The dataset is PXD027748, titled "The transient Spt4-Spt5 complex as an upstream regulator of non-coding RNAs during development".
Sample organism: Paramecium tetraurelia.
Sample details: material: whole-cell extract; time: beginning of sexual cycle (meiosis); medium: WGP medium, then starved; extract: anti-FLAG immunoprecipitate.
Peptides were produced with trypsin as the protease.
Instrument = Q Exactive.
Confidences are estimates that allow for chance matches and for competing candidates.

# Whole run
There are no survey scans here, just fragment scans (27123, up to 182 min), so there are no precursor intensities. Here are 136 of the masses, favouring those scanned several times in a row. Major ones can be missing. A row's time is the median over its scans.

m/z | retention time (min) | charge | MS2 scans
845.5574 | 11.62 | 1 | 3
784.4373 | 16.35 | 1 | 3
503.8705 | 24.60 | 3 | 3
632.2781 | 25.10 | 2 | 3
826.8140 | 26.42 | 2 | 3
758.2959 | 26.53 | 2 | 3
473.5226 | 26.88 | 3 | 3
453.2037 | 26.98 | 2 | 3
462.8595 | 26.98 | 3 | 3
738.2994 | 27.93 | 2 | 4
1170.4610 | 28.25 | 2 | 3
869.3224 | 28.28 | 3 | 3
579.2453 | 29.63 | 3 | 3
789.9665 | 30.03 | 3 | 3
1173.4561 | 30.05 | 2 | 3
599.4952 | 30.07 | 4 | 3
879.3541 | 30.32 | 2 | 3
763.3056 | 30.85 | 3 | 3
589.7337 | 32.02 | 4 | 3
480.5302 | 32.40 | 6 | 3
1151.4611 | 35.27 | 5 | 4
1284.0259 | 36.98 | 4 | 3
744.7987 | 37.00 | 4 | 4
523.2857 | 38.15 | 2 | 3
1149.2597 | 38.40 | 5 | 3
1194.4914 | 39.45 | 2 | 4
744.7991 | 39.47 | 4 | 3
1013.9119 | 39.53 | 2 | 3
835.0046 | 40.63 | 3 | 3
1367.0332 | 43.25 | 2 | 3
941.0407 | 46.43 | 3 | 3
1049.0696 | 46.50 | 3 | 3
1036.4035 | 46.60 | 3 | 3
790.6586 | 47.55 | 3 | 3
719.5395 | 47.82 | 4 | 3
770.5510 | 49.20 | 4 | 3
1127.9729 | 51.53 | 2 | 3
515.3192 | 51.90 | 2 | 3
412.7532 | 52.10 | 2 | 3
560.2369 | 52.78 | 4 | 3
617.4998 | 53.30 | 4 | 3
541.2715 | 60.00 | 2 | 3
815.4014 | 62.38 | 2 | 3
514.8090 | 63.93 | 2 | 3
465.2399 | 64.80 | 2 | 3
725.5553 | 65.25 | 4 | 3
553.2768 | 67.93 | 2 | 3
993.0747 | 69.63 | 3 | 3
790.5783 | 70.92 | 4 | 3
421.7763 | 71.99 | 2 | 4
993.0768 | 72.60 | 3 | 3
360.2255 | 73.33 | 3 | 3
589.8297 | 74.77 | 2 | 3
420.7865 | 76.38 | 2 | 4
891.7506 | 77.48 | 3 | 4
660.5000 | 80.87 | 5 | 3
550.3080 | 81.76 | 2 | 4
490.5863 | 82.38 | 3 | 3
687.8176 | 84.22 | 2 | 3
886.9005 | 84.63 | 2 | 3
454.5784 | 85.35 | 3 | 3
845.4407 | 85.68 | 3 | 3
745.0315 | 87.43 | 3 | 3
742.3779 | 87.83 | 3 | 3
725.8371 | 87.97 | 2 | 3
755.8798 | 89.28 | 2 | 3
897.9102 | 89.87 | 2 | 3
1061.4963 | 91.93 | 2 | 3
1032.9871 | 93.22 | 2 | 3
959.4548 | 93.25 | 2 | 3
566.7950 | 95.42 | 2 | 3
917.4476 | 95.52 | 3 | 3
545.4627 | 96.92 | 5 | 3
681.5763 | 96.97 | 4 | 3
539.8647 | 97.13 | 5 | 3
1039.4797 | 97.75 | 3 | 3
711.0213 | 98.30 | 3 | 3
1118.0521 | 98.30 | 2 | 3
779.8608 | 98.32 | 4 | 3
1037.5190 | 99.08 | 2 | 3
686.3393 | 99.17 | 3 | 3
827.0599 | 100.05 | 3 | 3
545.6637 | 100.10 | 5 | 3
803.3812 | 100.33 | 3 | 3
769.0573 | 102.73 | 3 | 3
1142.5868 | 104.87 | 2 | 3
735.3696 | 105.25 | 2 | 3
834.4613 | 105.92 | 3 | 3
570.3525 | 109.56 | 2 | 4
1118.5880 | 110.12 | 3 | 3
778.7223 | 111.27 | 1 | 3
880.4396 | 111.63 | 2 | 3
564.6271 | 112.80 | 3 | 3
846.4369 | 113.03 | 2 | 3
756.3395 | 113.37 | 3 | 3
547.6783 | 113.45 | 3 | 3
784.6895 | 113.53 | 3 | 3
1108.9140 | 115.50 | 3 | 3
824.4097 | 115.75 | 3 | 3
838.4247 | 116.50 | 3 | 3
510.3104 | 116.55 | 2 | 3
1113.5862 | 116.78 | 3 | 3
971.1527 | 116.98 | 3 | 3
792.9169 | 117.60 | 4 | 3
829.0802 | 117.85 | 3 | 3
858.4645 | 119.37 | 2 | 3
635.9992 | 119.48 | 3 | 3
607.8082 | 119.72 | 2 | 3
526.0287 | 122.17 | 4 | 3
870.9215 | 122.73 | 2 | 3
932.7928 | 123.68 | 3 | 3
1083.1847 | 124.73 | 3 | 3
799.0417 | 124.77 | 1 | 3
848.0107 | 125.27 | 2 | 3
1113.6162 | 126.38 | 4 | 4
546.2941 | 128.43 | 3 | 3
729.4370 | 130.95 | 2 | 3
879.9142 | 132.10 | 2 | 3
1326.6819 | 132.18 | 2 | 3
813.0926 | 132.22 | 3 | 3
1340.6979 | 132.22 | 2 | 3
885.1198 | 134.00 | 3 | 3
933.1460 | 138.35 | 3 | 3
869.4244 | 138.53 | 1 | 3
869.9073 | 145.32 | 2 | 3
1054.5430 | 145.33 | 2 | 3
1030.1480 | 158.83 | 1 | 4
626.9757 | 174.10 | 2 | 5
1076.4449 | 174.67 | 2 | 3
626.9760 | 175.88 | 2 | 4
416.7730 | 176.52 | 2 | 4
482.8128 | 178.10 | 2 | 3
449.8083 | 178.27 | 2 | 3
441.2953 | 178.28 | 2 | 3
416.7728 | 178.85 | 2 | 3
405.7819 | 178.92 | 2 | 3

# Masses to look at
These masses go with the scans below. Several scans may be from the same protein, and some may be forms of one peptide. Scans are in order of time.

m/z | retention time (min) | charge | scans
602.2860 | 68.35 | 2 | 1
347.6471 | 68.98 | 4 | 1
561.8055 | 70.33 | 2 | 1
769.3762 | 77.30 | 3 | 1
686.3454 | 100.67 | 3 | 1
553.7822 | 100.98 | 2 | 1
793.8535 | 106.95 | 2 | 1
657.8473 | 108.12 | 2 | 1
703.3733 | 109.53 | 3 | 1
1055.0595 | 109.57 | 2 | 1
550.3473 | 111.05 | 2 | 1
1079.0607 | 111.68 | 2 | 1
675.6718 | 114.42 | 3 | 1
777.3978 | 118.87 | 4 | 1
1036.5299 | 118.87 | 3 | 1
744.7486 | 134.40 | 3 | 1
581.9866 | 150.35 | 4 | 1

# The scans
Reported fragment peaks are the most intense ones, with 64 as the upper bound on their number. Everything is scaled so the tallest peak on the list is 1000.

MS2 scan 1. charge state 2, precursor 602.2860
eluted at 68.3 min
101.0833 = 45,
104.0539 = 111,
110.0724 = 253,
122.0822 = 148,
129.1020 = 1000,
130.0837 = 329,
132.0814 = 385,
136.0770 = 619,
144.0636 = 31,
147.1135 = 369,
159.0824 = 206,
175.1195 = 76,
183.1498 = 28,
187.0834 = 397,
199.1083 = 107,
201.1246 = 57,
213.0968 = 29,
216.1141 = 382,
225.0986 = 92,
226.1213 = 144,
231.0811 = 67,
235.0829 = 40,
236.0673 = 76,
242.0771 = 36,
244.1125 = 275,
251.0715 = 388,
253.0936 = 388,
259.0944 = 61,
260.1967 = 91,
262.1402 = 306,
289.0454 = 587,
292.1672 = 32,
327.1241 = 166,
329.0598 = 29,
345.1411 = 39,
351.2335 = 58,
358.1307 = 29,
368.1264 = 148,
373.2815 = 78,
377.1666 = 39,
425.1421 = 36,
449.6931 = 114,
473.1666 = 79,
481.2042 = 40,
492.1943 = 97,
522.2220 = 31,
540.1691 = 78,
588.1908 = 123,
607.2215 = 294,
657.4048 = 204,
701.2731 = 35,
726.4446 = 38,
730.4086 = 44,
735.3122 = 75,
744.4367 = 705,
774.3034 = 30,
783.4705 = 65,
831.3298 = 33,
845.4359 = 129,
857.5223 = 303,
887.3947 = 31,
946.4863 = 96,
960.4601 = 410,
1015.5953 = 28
Proposed sequence: GWDDQNDLIK [99%]
Source protein: Thioredoxin domain-containing protein (GSPATT00016051001, A0DDU3)
Identified fragments: [(129.1020, "y1-H2O"), (130.0837, "y1-NH3"), (147.1135, "y1"), (216.1141, "a2"), (260.1967, "y2"), (373.2815, "y3"), (730.4086, "y6"), (845.4359, "y7"), (960.4601, "y8")]

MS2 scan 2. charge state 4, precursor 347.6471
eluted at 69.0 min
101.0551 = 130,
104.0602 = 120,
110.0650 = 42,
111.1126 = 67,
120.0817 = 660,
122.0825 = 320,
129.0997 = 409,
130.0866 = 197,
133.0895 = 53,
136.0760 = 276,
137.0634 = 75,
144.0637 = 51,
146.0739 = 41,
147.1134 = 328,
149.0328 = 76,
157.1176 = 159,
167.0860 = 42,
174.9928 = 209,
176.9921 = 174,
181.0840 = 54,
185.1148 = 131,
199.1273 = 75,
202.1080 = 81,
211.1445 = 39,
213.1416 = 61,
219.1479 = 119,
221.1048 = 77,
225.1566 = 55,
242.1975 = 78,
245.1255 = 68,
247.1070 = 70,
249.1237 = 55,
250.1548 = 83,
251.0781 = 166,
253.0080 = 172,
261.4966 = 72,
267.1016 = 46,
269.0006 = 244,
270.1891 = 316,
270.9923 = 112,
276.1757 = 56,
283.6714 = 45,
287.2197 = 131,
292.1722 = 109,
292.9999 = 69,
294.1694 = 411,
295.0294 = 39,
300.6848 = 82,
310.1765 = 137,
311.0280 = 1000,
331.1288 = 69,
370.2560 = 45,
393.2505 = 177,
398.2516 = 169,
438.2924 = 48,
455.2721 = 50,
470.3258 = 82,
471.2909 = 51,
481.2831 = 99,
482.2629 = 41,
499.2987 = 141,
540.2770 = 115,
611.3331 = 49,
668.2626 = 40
Proposed sequence: no reliable match

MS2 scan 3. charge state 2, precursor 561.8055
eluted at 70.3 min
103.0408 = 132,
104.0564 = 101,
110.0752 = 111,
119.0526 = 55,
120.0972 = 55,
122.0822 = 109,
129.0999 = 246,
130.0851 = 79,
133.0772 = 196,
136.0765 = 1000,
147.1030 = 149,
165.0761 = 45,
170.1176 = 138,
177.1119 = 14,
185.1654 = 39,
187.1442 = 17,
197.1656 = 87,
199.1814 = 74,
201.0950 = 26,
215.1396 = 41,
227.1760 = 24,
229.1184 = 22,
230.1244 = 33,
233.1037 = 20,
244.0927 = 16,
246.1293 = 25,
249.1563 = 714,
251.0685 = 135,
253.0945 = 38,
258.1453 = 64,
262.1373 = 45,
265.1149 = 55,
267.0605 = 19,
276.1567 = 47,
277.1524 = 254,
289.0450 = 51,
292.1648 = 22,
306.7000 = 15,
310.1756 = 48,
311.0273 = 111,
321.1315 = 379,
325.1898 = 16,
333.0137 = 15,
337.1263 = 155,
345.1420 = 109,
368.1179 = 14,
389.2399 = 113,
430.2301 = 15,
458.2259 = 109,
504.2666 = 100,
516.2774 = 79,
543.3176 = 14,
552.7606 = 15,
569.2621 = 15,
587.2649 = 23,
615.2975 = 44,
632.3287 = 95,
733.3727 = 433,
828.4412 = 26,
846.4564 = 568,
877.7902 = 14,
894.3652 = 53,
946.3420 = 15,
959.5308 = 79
Proposed sequence: YLITQDLEK [99%]
Source protein: Dipeptidylpeptidase IV N-terminal domain-containing protein (GSPATT00019395001, A0DRL0)
Identified fragments: [(130.0851, "y1-NH3"), (136.0765, "immonium Y"), (187.1442, "internal IT-CO"), (199.1814, "internal LI-CO"), (215.1396, "internal IT"), (227.1760, "internal LI"), (229.1184, "internal DL"), (244.0927, "internal QD"), (249.1563, "a2"), (258.1453, "y2-H2O"), (276.1567, "y2"), (277.1524, "b2"), (345.1420, "internal TQD"), (389.2399, "y3"), (458.2259, "internal ITQD"), (504.2666, "y4"), (615.2975, "y5-NH3"), (632.3287, "y5"), (733.3727, "y6"), (828.4412, "y7-H2O"), (846.4564, "y7"), (959.5308, "y8")]

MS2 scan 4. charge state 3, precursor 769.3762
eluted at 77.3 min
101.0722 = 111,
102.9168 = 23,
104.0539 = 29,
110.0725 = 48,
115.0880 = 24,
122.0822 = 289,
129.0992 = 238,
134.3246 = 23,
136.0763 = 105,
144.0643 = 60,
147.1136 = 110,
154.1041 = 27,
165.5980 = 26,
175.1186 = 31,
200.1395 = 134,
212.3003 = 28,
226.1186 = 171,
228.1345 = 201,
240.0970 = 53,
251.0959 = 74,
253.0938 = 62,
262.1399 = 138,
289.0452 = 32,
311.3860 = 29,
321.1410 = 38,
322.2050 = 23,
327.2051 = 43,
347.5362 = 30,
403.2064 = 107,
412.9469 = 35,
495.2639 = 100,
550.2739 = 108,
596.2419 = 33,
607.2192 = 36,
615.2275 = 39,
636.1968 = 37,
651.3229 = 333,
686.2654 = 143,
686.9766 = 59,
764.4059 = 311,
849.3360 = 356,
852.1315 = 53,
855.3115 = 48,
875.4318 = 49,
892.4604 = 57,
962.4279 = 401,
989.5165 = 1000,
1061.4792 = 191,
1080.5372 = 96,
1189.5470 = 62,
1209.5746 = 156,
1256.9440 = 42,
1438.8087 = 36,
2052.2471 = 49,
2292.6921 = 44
Proposed sequence: SDSSTHAYIVQQPQLTFGNGR [99%]
Source protein: PAZ and PIWI domain protein (PTIWI13, Q3SE57)
Identified fragments: [(101.0722, "immonium Q"), (110.0725, "immonium H"), (136.0763, "immonium Y"), (175.1186, "y1"), (200.1395, "internal VQ-CO"), (226.1186, "internal QP"), (228.1345, "internal VQ"), (403.2064, "y4"), (495.2639, "y9++"), (550.2739, "y5"), (615.2275, "b6"), (651.3229, "y6"), (686.2654, "b7"), (764.4059, "y7"), (849.3360, "b8"), (875.4318, "y8-NH3"), (892.4604, "y8"), (962.4279, "b9"), (989.5165, "y9"), (1061.4792, "b10"), (1189.5470, "b11")]

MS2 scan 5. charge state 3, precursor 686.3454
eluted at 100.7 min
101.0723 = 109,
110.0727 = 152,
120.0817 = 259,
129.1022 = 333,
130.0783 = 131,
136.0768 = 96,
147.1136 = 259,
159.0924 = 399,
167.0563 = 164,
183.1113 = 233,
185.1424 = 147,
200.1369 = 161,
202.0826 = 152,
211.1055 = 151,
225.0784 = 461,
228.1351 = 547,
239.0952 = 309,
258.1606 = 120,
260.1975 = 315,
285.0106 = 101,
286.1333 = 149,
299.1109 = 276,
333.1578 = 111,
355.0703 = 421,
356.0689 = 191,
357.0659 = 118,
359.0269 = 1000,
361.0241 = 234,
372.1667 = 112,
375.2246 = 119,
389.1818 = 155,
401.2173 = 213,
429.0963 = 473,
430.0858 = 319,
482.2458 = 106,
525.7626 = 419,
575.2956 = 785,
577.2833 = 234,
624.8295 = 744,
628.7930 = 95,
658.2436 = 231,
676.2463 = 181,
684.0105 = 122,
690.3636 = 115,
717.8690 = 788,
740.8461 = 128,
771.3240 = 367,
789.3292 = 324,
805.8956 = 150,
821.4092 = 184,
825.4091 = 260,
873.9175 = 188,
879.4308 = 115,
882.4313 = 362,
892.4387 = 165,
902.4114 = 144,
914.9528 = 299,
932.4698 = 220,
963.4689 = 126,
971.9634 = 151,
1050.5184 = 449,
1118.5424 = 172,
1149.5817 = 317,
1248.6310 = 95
Proposed sequence: INAFLQNHWNQISDDLK via the M+1 peak [99%]
Source protein: Thioredoxin domain-containing protein (GSPATT00016051001, A0DDU3)
Identified fragments: [(101.0723, "immonium Q"), (110.0727, "immonium H"), (120.0817, "immonium F"), (129.1022, "y1-H2O"), (147.1136, "y1"), (159.0924, "immonium W"), (200.1369, "a2"), (211.1055, "b2-NH3"), (228.1351, "b2"), (260.1975, "y2"), (333.1578, "internal NAF"), (375.2246, "y3"), (577.2833, "y5"), (690.3636, "y6"), (740.8461, "y12-NH3++"), (805.8956, "y13++"), (879.4308, "y14++"), (914.9528, "y15++"), (932.4698, "y8"), (963.4689, "y16-NH3++"), (971.9634, "y16++"), (1118.5424, "y9")]

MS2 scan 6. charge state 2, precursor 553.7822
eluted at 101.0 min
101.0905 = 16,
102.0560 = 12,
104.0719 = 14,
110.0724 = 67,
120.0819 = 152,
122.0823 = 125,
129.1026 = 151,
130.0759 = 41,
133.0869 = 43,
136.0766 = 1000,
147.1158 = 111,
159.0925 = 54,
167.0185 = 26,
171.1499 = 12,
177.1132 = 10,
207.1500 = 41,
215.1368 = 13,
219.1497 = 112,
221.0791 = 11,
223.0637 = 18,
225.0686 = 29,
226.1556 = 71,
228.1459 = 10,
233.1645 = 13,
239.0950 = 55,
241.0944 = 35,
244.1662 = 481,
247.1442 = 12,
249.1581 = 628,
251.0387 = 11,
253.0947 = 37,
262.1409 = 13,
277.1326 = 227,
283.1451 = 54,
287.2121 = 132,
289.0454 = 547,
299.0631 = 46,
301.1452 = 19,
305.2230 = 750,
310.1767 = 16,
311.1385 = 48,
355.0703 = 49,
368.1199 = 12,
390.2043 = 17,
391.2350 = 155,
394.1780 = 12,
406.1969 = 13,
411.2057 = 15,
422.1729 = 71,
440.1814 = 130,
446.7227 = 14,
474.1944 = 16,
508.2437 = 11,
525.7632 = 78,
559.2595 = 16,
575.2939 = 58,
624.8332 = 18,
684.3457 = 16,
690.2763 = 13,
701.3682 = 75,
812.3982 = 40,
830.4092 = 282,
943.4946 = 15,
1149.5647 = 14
Proposed sequence: YIEFYFPK [99%]
Source protein: Thioredoxin domain-containing protein (GSPATT00016051001, A0DDU3)
Identified fragments: [(102.0560, "immonium E"), (120.0819, "immonium F"), (129.1026, "y1-H2O"), (136.0766, "immonium Y"), (226.1556, "y2-H2O"), (244.1662, "y2"), (249.1581, "a2"), (283.1451, "internal FY-CO"), (311.1385, "internal FY"), (390.2043, "internal IEF"), (391.2350, "y3"), (406.1969, "b3"), (422.1729, "internal EFY-H2O"), (440.1814, "internal EFY"), (684.3457, "y5-NH3"), (701.3682, "y5"), (812.3982, "y6-H2O"), (830.4092, "y6"), (943.4946, "y7")]

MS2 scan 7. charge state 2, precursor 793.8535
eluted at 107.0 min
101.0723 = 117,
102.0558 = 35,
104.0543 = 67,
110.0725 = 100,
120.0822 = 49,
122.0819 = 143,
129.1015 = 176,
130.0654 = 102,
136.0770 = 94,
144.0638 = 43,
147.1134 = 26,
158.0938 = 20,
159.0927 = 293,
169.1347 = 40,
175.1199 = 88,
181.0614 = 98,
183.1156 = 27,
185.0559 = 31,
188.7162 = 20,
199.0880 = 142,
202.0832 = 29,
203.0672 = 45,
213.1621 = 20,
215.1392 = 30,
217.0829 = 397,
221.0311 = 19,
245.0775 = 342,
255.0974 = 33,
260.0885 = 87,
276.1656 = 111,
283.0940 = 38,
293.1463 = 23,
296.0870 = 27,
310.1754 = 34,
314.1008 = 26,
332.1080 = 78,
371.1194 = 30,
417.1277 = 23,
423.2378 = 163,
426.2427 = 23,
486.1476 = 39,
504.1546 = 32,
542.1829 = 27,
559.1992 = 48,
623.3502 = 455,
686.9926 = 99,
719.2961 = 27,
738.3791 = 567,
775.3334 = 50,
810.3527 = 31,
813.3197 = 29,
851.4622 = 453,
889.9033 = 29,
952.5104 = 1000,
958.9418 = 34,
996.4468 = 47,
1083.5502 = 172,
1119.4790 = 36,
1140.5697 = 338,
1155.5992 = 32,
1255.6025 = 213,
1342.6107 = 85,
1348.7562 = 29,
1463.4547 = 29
Proposed sequence: DESDGMTIDSLFTR [99%]
Source protein: Thioredoxin domain-containing protein (GSPATT00016051001, A0DDU3)
Identified fragments: [(102.0558, "immonium E"), (104.0543, "immonium M"), (120.0822, "immonium F"), (158.0938, "y1-NH3"), (175.1199, "y1"), (185.0559, "internal SD-H2O"), (203.0672, "internal SD"), (215.1392, "internal TI"), (217.0829, "a2"), (245.0775, "b2"), (260.0885, "internal SDG"), (276.1656, "y2"), (314.1008, "b3-H2O"), (332.1080, "b3"), (423.2378, "y3"), (426.2427, "y7++"), (486.1476, "b5-H2O"), (504.1546, "b5"), (623.3502, "y5"), (738.3791, "y6"), (851.4622, "y7"), (952.5104, "y8"), (1083.5502, "y9"), (1140.5697, "y10"), (1255.6025, "y11"), (1342.6107, "y12")]

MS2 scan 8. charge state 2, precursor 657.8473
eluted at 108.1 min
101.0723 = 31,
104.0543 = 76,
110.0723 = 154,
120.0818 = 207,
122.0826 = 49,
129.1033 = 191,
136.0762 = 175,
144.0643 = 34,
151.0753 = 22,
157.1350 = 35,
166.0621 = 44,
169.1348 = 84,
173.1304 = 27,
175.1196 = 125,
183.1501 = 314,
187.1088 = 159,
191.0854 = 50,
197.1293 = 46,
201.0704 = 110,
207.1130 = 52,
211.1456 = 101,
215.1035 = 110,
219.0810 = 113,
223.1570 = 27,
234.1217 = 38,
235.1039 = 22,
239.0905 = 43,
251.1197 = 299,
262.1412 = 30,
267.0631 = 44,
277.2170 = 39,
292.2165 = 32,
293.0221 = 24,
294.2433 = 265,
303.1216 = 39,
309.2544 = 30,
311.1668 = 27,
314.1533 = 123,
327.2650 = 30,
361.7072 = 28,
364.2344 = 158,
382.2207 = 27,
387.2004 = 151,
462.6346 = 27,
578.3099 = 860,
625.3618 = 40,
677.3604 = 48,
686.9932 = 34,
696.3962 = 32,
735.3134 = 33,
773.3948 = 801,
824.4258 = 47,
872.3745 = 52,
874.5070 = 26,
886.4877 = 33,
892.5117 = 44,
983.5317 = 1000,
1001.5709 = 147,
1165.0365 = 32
Proposed sequence: MSIPIPVTWDR [90%]
Source protein: TROVE domain-containing protein (GSPATT00029355001, A0BJL0)
Identified fragments: [(104.0543, "immonium M"), (175.1196, "y1"), (191.0854, "a2"), (201.0704, "b2-H2O"), (219.0810, "b2"), (314.1533, "b3-H2O"), (387.2004, "y6++"), (773.3948, "y6"), (886.4877, "y7"), (983.5317, "y8")]

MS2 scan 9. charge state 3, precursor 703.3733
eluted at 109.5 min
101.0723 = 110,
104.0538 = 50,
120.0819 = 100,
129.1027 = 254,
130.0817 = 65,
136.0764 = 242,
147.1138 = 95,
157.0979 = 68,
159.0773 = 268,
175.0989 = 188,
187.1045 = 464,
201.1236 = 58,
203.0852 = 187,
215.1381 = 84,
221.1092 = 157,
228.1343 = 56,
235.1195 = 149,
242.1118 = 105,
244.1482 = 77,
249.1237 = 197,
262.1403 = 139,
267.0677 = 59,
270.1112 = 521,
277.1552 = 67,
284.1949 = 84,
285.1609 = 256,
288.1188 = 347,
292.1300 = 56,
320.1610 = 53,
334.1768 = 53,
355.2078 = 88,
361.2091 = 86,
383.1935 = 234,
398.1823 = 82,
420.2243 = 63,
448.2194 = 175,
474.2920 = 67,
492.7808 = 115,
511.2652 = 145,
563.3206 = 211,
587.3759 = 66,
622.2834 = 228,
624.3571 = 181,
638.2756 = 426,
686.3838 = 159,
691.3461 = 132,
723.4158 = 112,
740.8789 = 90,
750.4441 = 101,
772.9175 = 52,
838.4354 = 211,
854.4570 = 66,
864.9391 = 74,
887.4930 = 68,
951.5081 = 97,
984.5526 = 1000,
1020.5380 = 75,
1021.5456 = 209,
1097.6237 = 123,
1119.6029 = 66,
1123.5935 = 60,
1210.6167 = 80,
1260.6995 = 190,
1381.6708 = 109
Proposed sequence: DATLYGVQYIPHYIIVDK [99%]
Source protein: Thioredoxin domain-containing protein (GSPATT00016051001, A0DDU3)
Identified fragments: [(101.0723, "immonium Q"), (129.1027, "y1-H2O"), (136.0764, "immonium Y"), (147.1138, "y1"), (159.0773, "a2"), (262.1403, "y2"), (270.1112, "b3-H2O"), (288.1188, "b3"), (320.1610, "internal YGV"), (334.1768, "internal LYG"), (361.2091, "y3"), (383.1935, "b4-H2O"), (398.1823, "internal PHY"), (448.2194, "internal YGVQ"), (474.2920, "y4"), (492.7808, "y8++"), (511.2652, "internal YIPH"), (587.3759, "y5"), (723.4158, "internal PHYIIV"), (750.4441, "y6"), (772.9175, "y13++"), (854.4570, "y14++"), (887.4930, "y7"), (984.5526, "y8"), (1097.6237, "y9"), (1260.6995, "y10")]

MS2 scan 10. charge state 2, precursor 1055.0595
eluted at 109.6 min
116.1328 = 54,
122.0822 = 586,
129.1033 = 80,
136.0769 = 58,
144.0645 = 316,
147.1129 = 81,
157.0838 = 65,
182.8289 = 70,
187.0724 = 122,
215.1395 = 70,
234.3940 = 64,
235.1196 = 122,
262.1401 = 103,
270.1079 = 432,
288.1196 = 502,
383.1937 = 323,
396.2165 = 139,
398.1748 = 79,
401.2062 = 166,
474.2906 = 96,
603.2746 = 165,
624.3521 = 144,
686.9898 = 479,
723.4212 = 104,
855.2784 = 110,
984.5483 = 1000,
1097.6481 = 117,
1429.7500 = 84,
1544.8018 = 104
Proposed sequence: DATLYGVQYIPHYIIVDK via the M+1 peak [90%]
Source protein: Thioredoxin domain-containing protein (GSPATT00016051001, A0DDU3)
Identified fragments: [(129.1033, "y1-H2O"), (136.0769, "immonium Y"), (147.1129, "y1"), (187.0724, "b2"), (215.1395, "internal TL"), (235.1196, "internal PH"), (262.1401, "y2"), (270.1079, "b3-H2O"), (288.1196, "b3"), (383.1937, "b4-H2O"), (401.2062, "b4"), (474.2906, "y4"), (603.2746, "b6-H2O"), (624.3521, "internal PHYII"), (723.4212, "internal PHYIIV"), (984.5483, "y8"), (1097.6481, "y9")]

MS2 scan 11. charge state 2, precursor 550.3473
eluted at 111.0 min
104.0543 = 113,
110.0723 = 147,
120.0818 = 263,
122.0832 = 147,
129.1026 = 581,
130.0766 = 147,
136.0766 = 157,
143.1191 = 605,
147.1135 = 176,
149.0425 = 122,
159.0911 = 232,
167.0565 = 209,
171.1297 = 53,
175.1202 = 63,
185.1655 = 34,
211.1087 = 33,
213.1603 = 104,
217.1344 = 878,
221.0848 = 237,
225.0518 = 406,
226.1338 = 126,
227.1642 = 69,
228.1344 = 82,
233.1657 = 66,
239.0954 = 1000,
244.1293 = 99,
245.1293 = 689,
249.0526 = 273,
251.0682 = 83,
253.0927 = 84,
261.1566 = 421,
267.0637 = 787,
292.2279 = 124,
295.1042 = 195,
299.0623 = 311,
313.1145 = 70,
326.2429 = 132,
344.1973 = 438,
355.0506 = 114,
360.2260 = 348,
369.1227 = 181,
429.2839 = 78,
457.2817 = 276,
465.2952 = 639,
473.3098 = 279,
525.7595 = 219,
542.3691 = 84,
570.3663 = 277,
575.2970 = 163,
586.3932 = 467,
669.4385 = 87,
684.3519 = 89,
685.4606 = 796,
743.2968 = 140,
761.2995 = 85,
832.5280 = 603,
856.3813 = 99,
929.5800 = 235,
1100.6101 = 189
Proposed sequence: GIPFVLLVNK [99%]
Source protein: Thioredoxin domain-containing protein (GSPATT00016051001, A0DDU3)
Identified fragments: [(120.0818, "immonium F"), (129.1026, "y1-H2O"), (143.1191, "a2"), (147.1135, "y1"), (244.1293, "y2-NH3"), (261.1566, "y2"), (326.2429, "internal VLL"), (344.1973, "internal PFV"), (360.2260, "y3"), (457.2817, "internal IPFV"), (465.2952, "y8++"), (473.3098, "y4"), (570.3663, "internal PFVLL"), (586.3932, "y5"), (669.4385, "internal PFVLLV"), (685.4606, "y6"), (832.5280, "y7"), (929.5800, "y8")]

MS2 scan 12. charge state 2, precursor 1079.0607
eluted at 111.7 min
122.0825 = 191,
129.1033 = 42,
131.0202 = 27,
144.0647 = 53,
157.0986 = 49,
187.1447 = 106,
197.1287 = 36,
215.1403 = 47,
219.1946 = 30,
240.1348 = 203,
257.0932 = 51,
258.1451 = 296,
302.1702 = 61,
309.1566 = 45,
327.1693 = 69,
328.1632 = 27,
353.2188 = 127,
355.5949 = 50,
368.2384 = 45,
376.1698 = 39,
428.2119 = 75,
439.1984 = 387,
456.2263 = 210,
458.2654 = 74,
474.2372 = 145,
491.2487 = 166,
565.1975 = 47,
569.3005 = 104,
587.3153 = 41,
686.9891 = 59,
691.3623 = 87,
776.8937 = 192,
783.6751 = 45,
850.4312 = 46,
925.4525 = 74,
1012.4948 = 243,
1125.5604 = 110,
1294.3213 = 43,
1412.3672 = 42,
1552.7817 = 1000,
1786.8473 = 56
Proposed sequence: GVTISFPTTQISSFSLSQEK [90%]
Source protein: Thioredoxin domain-containing protein (GSPATT00016051001, A0DDU3)
Identified fragments: [(129.1033, "a2"), (157.0986, "b2"), (187.1447, "internal TI-CO"), (197.1287, "internal TI-H2O"), (215.1403, "internal TI"), (240.1348, "b3-H2O"), (258.1451, "b3"), (302.1702, "internal TIS"), (353.2188, "b4-H2O"), (428.2119, "internal PTTQ"), (458.2654, "b5"), (491.2487, "y4"), (587.3153, "b6-H2O"), (691.3623, "y6"), (776.8937, "y14++"), (850.4312, "y15++"), (925.4525, "y8"), (1012.4948, "y9"), (1125.5604, "y10"), (1552.7817, "y14")]

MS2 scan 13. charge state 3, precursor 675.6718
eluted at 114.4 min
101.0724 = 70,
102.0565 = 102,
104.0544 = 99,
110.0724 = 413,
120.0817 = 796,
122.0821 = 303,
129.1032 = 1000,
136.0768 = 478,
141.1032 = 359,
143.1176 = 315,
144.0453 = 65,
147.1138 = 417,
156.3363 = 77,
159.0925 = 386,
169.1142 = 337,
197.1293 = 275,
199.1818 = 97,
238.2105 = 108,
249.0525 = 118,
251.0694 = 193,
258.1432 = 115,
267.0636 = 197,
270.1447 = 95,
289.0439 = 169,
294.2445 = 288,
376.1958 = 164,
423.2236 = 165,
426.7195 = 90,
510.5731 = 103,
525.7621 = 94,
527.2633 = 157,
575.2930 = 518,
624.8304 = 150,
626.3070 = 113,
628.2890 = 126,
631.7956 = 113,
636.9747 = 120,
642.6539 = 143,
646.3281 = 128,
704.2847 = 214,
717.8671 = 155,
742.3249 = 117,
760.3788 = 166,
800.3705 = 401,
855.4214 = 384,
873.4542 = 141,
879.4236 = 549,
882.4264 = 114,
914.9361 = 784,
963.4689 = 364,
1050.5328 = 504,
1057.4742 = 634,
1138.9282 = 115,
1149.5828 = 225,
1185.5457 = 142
Proposed sequence: VPATASEALKSDLMGMFEK [99%]
Source protein: Rab GDP dissociation inhibitor (GSPATT00016599001, A0DFG9)
Identified fragments: [(102.0565, "immonium E"), (104.0544, "immonium M"), (120.0817, "immonium F"), (129.1032, "y1-H2O"), (147.1138, "y1"), (197.1293, "b2"), (258.1432, "y2-H2O"), (270.1447, "internal PAT"), (423.2236, "y3"), (642.6539, "y18+++"), (742.3249, "y6"), (855.4214, "y7"), (879.4236, "y16++"), (914.9361, "y17++"), (963.4689, "y18++"), (1057.4742, "y9"), (1185.5457, "y10")]

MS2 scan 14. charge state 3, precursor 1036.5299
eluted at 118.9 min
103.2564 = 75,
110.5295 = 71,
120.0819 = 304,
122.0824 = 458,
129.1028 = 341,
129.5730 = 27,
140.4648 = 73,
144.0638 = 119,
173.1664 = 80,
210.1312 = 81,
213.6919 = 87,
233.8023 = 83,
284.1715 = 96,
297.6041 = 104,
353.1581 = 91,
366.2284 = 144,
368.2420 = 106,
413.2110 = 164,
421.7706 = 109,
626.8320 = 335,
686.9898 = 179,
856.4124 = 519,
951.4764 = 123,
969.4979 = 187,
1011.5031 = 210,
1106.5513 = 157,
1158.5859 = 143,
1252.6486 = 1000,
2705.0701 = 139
Proposed sequence: YKYQDSLIFINGPLSDPSVLTNIDEHK via the M+1 peak [85%] / none of these [15%]
Source protein: Thioredoxin domain-containing protein (GSPATT00016051001, A0DDU3)
Identified fragments: [(120.0819, "immonium F"), (129.1028, "y1-H2O"), (284.1715, "y2"), (413.2110, "y3"), (626.8320, "y11++"), (856.4124, "y7"), (951.4764, "y8-H2O"), (969.4979, "y8"), (1011.5031, "b8"), (1158.5859, "b9"), (1252.6486, "y11")]

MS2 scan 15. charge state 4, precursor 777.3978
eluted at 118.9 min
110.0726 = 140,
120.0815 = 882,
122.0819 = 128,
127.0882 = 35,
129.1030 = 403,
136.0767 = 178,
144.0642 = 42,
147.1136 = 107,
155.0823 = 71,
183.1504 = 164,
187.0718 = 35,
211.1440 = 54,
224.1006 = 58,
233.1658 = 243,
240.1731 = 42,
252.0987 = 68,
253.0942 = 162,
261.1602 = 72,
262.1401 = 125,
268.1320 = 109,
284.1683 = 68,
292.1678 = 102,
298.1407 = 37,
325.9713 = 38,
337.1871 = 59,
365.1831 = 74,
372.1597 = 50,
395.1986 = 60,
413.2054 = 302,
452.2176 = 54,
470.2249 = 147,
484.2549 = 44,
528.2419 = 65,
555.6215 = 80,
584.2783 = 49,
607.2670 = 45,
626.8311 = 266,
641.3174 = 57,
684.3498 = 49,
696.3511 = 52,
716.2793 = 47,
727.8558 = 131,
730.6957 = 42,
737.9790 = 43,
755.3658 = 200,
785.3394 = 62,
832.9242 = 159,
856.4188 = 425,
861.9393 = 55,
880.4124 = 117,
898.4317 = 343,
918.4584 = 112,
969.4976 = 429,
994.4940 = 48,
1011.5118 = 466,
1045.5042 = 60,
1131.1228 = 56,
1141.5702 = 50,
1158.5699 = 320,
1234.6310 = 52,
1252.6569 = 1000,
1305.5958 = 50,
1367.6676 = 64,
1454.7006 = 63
Proposed sequence: YKYQDSLIFINGPLSDPSVLTNIDEHK [99%]
Source protein: Thioredoxin domain-containing protein (GSPATT00016051001, A0DDU3)
Identified fragments: [(110.0726, "immonium H"), (120.0815, "immonium F"), (129.1030, "y1-H2O"), (136.0767, "immonium Y"), (147.1136, "y1"), (155.0823, "internal GP"), (183.1504, "internal PL-CO"), (211.1440, "internal PL"), (233.1658, "internal IF-CO"), (261.1602, "internal IF"), (284.1683, "y2"), (292.1678, "b2"), (395.1986, "y3-H2O"), (413.2054, "internal PLSD"), (528.2419, "y4"), (555.6215, "y15+++"), (626.8311, "y11++"), (641.3174, "y5"), (684.3498, "y12++"), (727.8558, "y13++"), (755.3658, "y6"), (785.3394, "b6"), (832.9242, "y15++"), (856.4188, "y7"), (861.9393, "b15-NH3++"), (880.4124, "b7-H2O"), (898.4317, "b7"), (918.4584, "y17++"), (969.4976, "y8"), (994.4940, "b8-NH3"), (1011.5118, "b8"), (1141.5702, "b9-NH3"), (1158.5699, "b9"), (1234.6310, "y11-H2O"), (1252.6569, "y11"), (1367.6676, "y12"), (1454.7006, "y13")]

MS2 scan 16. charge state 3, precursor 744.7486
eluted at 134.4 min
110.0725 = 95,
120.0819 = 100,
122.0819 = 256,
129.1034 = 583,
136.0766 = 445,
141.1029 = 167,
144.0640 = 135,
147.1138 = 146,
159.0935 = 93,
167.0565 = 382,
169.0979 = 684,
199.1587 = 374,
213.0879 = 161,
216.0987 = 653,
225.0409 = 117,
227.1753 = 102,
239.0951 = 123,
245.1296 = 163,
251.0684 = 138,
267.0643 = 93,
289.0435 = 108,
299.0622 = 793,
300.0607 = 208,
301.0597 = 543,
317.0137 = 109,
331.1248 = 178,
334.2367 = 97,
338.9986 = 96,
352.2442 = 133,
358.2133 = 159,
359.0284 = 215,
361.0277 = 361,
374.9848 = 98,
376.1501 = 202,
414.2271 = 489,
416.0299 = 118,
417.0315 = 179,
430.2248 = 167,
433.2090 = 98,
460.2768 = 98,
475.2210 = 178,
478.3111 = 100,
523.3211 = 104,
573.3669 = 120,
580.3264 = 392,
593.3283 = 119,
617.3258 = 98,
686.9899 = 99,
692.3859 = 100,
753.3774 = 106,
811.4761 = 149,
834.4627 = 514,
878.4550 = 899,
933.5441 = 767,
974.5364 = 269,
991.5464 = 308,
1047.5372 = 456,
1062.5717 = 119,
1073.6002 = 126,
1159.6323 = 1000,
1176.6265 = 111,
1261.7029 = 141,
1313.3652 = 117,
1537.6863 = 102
Proposed sequence: LKPFIPDYVPAIGEVDAFIK [99%]
Source protein: Intraflagellar transport protein 46 homolog (GSPATT00024708001, A0E9L0)
Identified fragments: [(120.0819, "immonium F"), (129.1034, "y1-H2O"), (136.0766, "immonium Y"), (147.1138, "y1"), (358.2133, "internal PFI"), (376.1501, "internal PDY"), (433.2090, "internal VDAF"), (475.2210, "internal PDYV"), (478.3111, "y4"), (580.3264, "y11++"), (593.3283, "y5"), (692.3859, "y6"), (811.4761, "b7"), (878.4550, "y8"), (974.5364, "b8"), (991.5464, "y9"), (1062.5717, "y10"), (1073.6002, "b9"), (1159.6323, "y11")]

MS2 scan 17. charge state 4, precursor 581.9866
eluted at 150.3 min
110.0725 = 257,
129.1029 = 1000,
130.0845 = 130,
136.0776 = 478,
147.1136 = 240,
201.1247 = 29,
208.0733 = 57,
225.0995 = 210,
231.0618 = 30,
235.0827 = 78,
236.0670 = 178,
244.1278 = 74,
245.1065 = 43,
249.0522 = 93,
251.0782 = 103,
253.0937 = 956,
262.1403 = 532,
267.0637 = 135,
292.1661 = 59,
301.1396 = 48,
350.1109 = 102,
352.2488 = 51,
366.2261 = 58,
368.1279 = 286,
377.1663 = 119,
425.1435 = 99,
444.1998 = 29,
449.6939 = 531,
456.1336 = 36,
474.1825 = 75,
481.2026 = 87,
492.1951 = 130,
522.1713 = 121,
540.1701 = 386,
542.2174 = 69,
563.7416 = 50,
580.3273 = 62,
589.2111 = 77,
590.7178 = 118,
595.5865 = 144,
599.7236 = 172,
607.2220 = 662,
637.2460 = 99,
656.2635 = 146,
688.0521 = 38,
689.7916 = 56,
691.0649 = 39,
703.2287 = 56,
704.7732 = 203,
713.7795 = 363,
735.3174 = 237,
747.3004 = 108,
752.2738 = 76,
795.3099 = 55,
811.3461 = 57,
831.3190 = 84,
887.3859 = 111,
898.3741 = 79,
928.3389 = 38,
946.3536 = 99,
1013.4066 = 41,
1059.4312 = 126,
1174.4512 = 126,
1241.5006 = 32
Proposed sequence: not identified

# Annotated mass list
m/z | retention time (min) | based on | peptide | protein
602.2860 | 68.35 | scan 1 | GWDDQNDLIK | Thioredoxin domain-containing protein (A0DDU3)
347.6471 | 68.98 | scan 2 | no label | -
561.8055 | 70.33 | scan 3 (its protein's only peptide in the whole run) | YLITQDLEK | Dipeptidylpeptidase IV N-terminal domain-containing protein (A0DRL0) (rests on one peptide)
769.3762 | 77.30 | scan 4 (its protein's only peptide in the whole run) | SDSSTHAYIVQQPQLTFGNGR | PTIWI13 (rests on one peptide)
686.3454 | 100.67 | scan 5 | INAFLQNHWNQISDDLK via the M+1 peak | Thioredoxin domain-containing protein (A0DDU3)
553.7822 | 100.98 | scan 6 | YIEFYFPK | Thioredoxin domain-containing protein (A0DDU3)
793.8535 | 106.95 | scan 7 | DESDGMTIDSLFTR | Thioredoxin domain-containing protein (A0DDU3)
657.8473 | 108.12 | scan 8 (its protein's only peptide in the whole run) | MSIPIPVTWDR | TROVE domain-containing protein (A0BJL0) (rests on one peptide)
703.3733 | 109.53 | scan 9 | DATLYGVQYIPHYIIVDK | Thioredoxin domain-containing protein (A0DDU3)
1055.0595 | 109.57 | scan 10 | DATLYGVQYIPHYIIVDK via the M+1 peak | Thioredoxin domain-containing protein (A0DDU3)
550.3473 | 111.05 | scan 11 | GIPFVLLVNK | Thioredoxin domain-containing protein (A0DDU3)
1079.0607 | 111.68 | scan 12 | GVTISFPTTQISSFSLSQEK | Thioredoxin domain-containing protein (A0DDU3)
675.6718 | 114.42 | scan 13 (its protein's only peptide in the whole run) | VPATASEALKSDLMGMFEK | Rab GDP dissociation inhibitor (A0DFG9) (rests on one peptide)
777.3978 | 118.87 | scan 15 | YKYQDSLIFINGPLSDPSVLTNIDEHK | Thioredoxin domain-containing protein (A0DDU3)
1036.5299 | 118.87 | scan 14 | YKYQDSLIFINGPLSDPSVLTNIDEHK via the M+1 peak | Thioredoxin domain-containing protein (A0DDU3)
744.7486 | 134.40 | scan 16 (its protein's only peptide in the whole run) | LKPFIPDYVPAIGEVDAFIK | Intraflagellar transport protein 46 homolog (A0E9L0) (rests on one peptide)
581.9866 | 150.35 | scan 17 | no label | -

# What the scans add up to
- Scans 1, 5, 6, 7, 9, 10, 11, 12, 14 and 15: 8 peptides of Thioredoxin domain-containing protein (GSPATT00016051001, A0DDU3). These scans cover residues 196-205, 211-220, 335-351, 380-399, 552-559, 565-582, 761-787 and 861-874 of its 885 residues.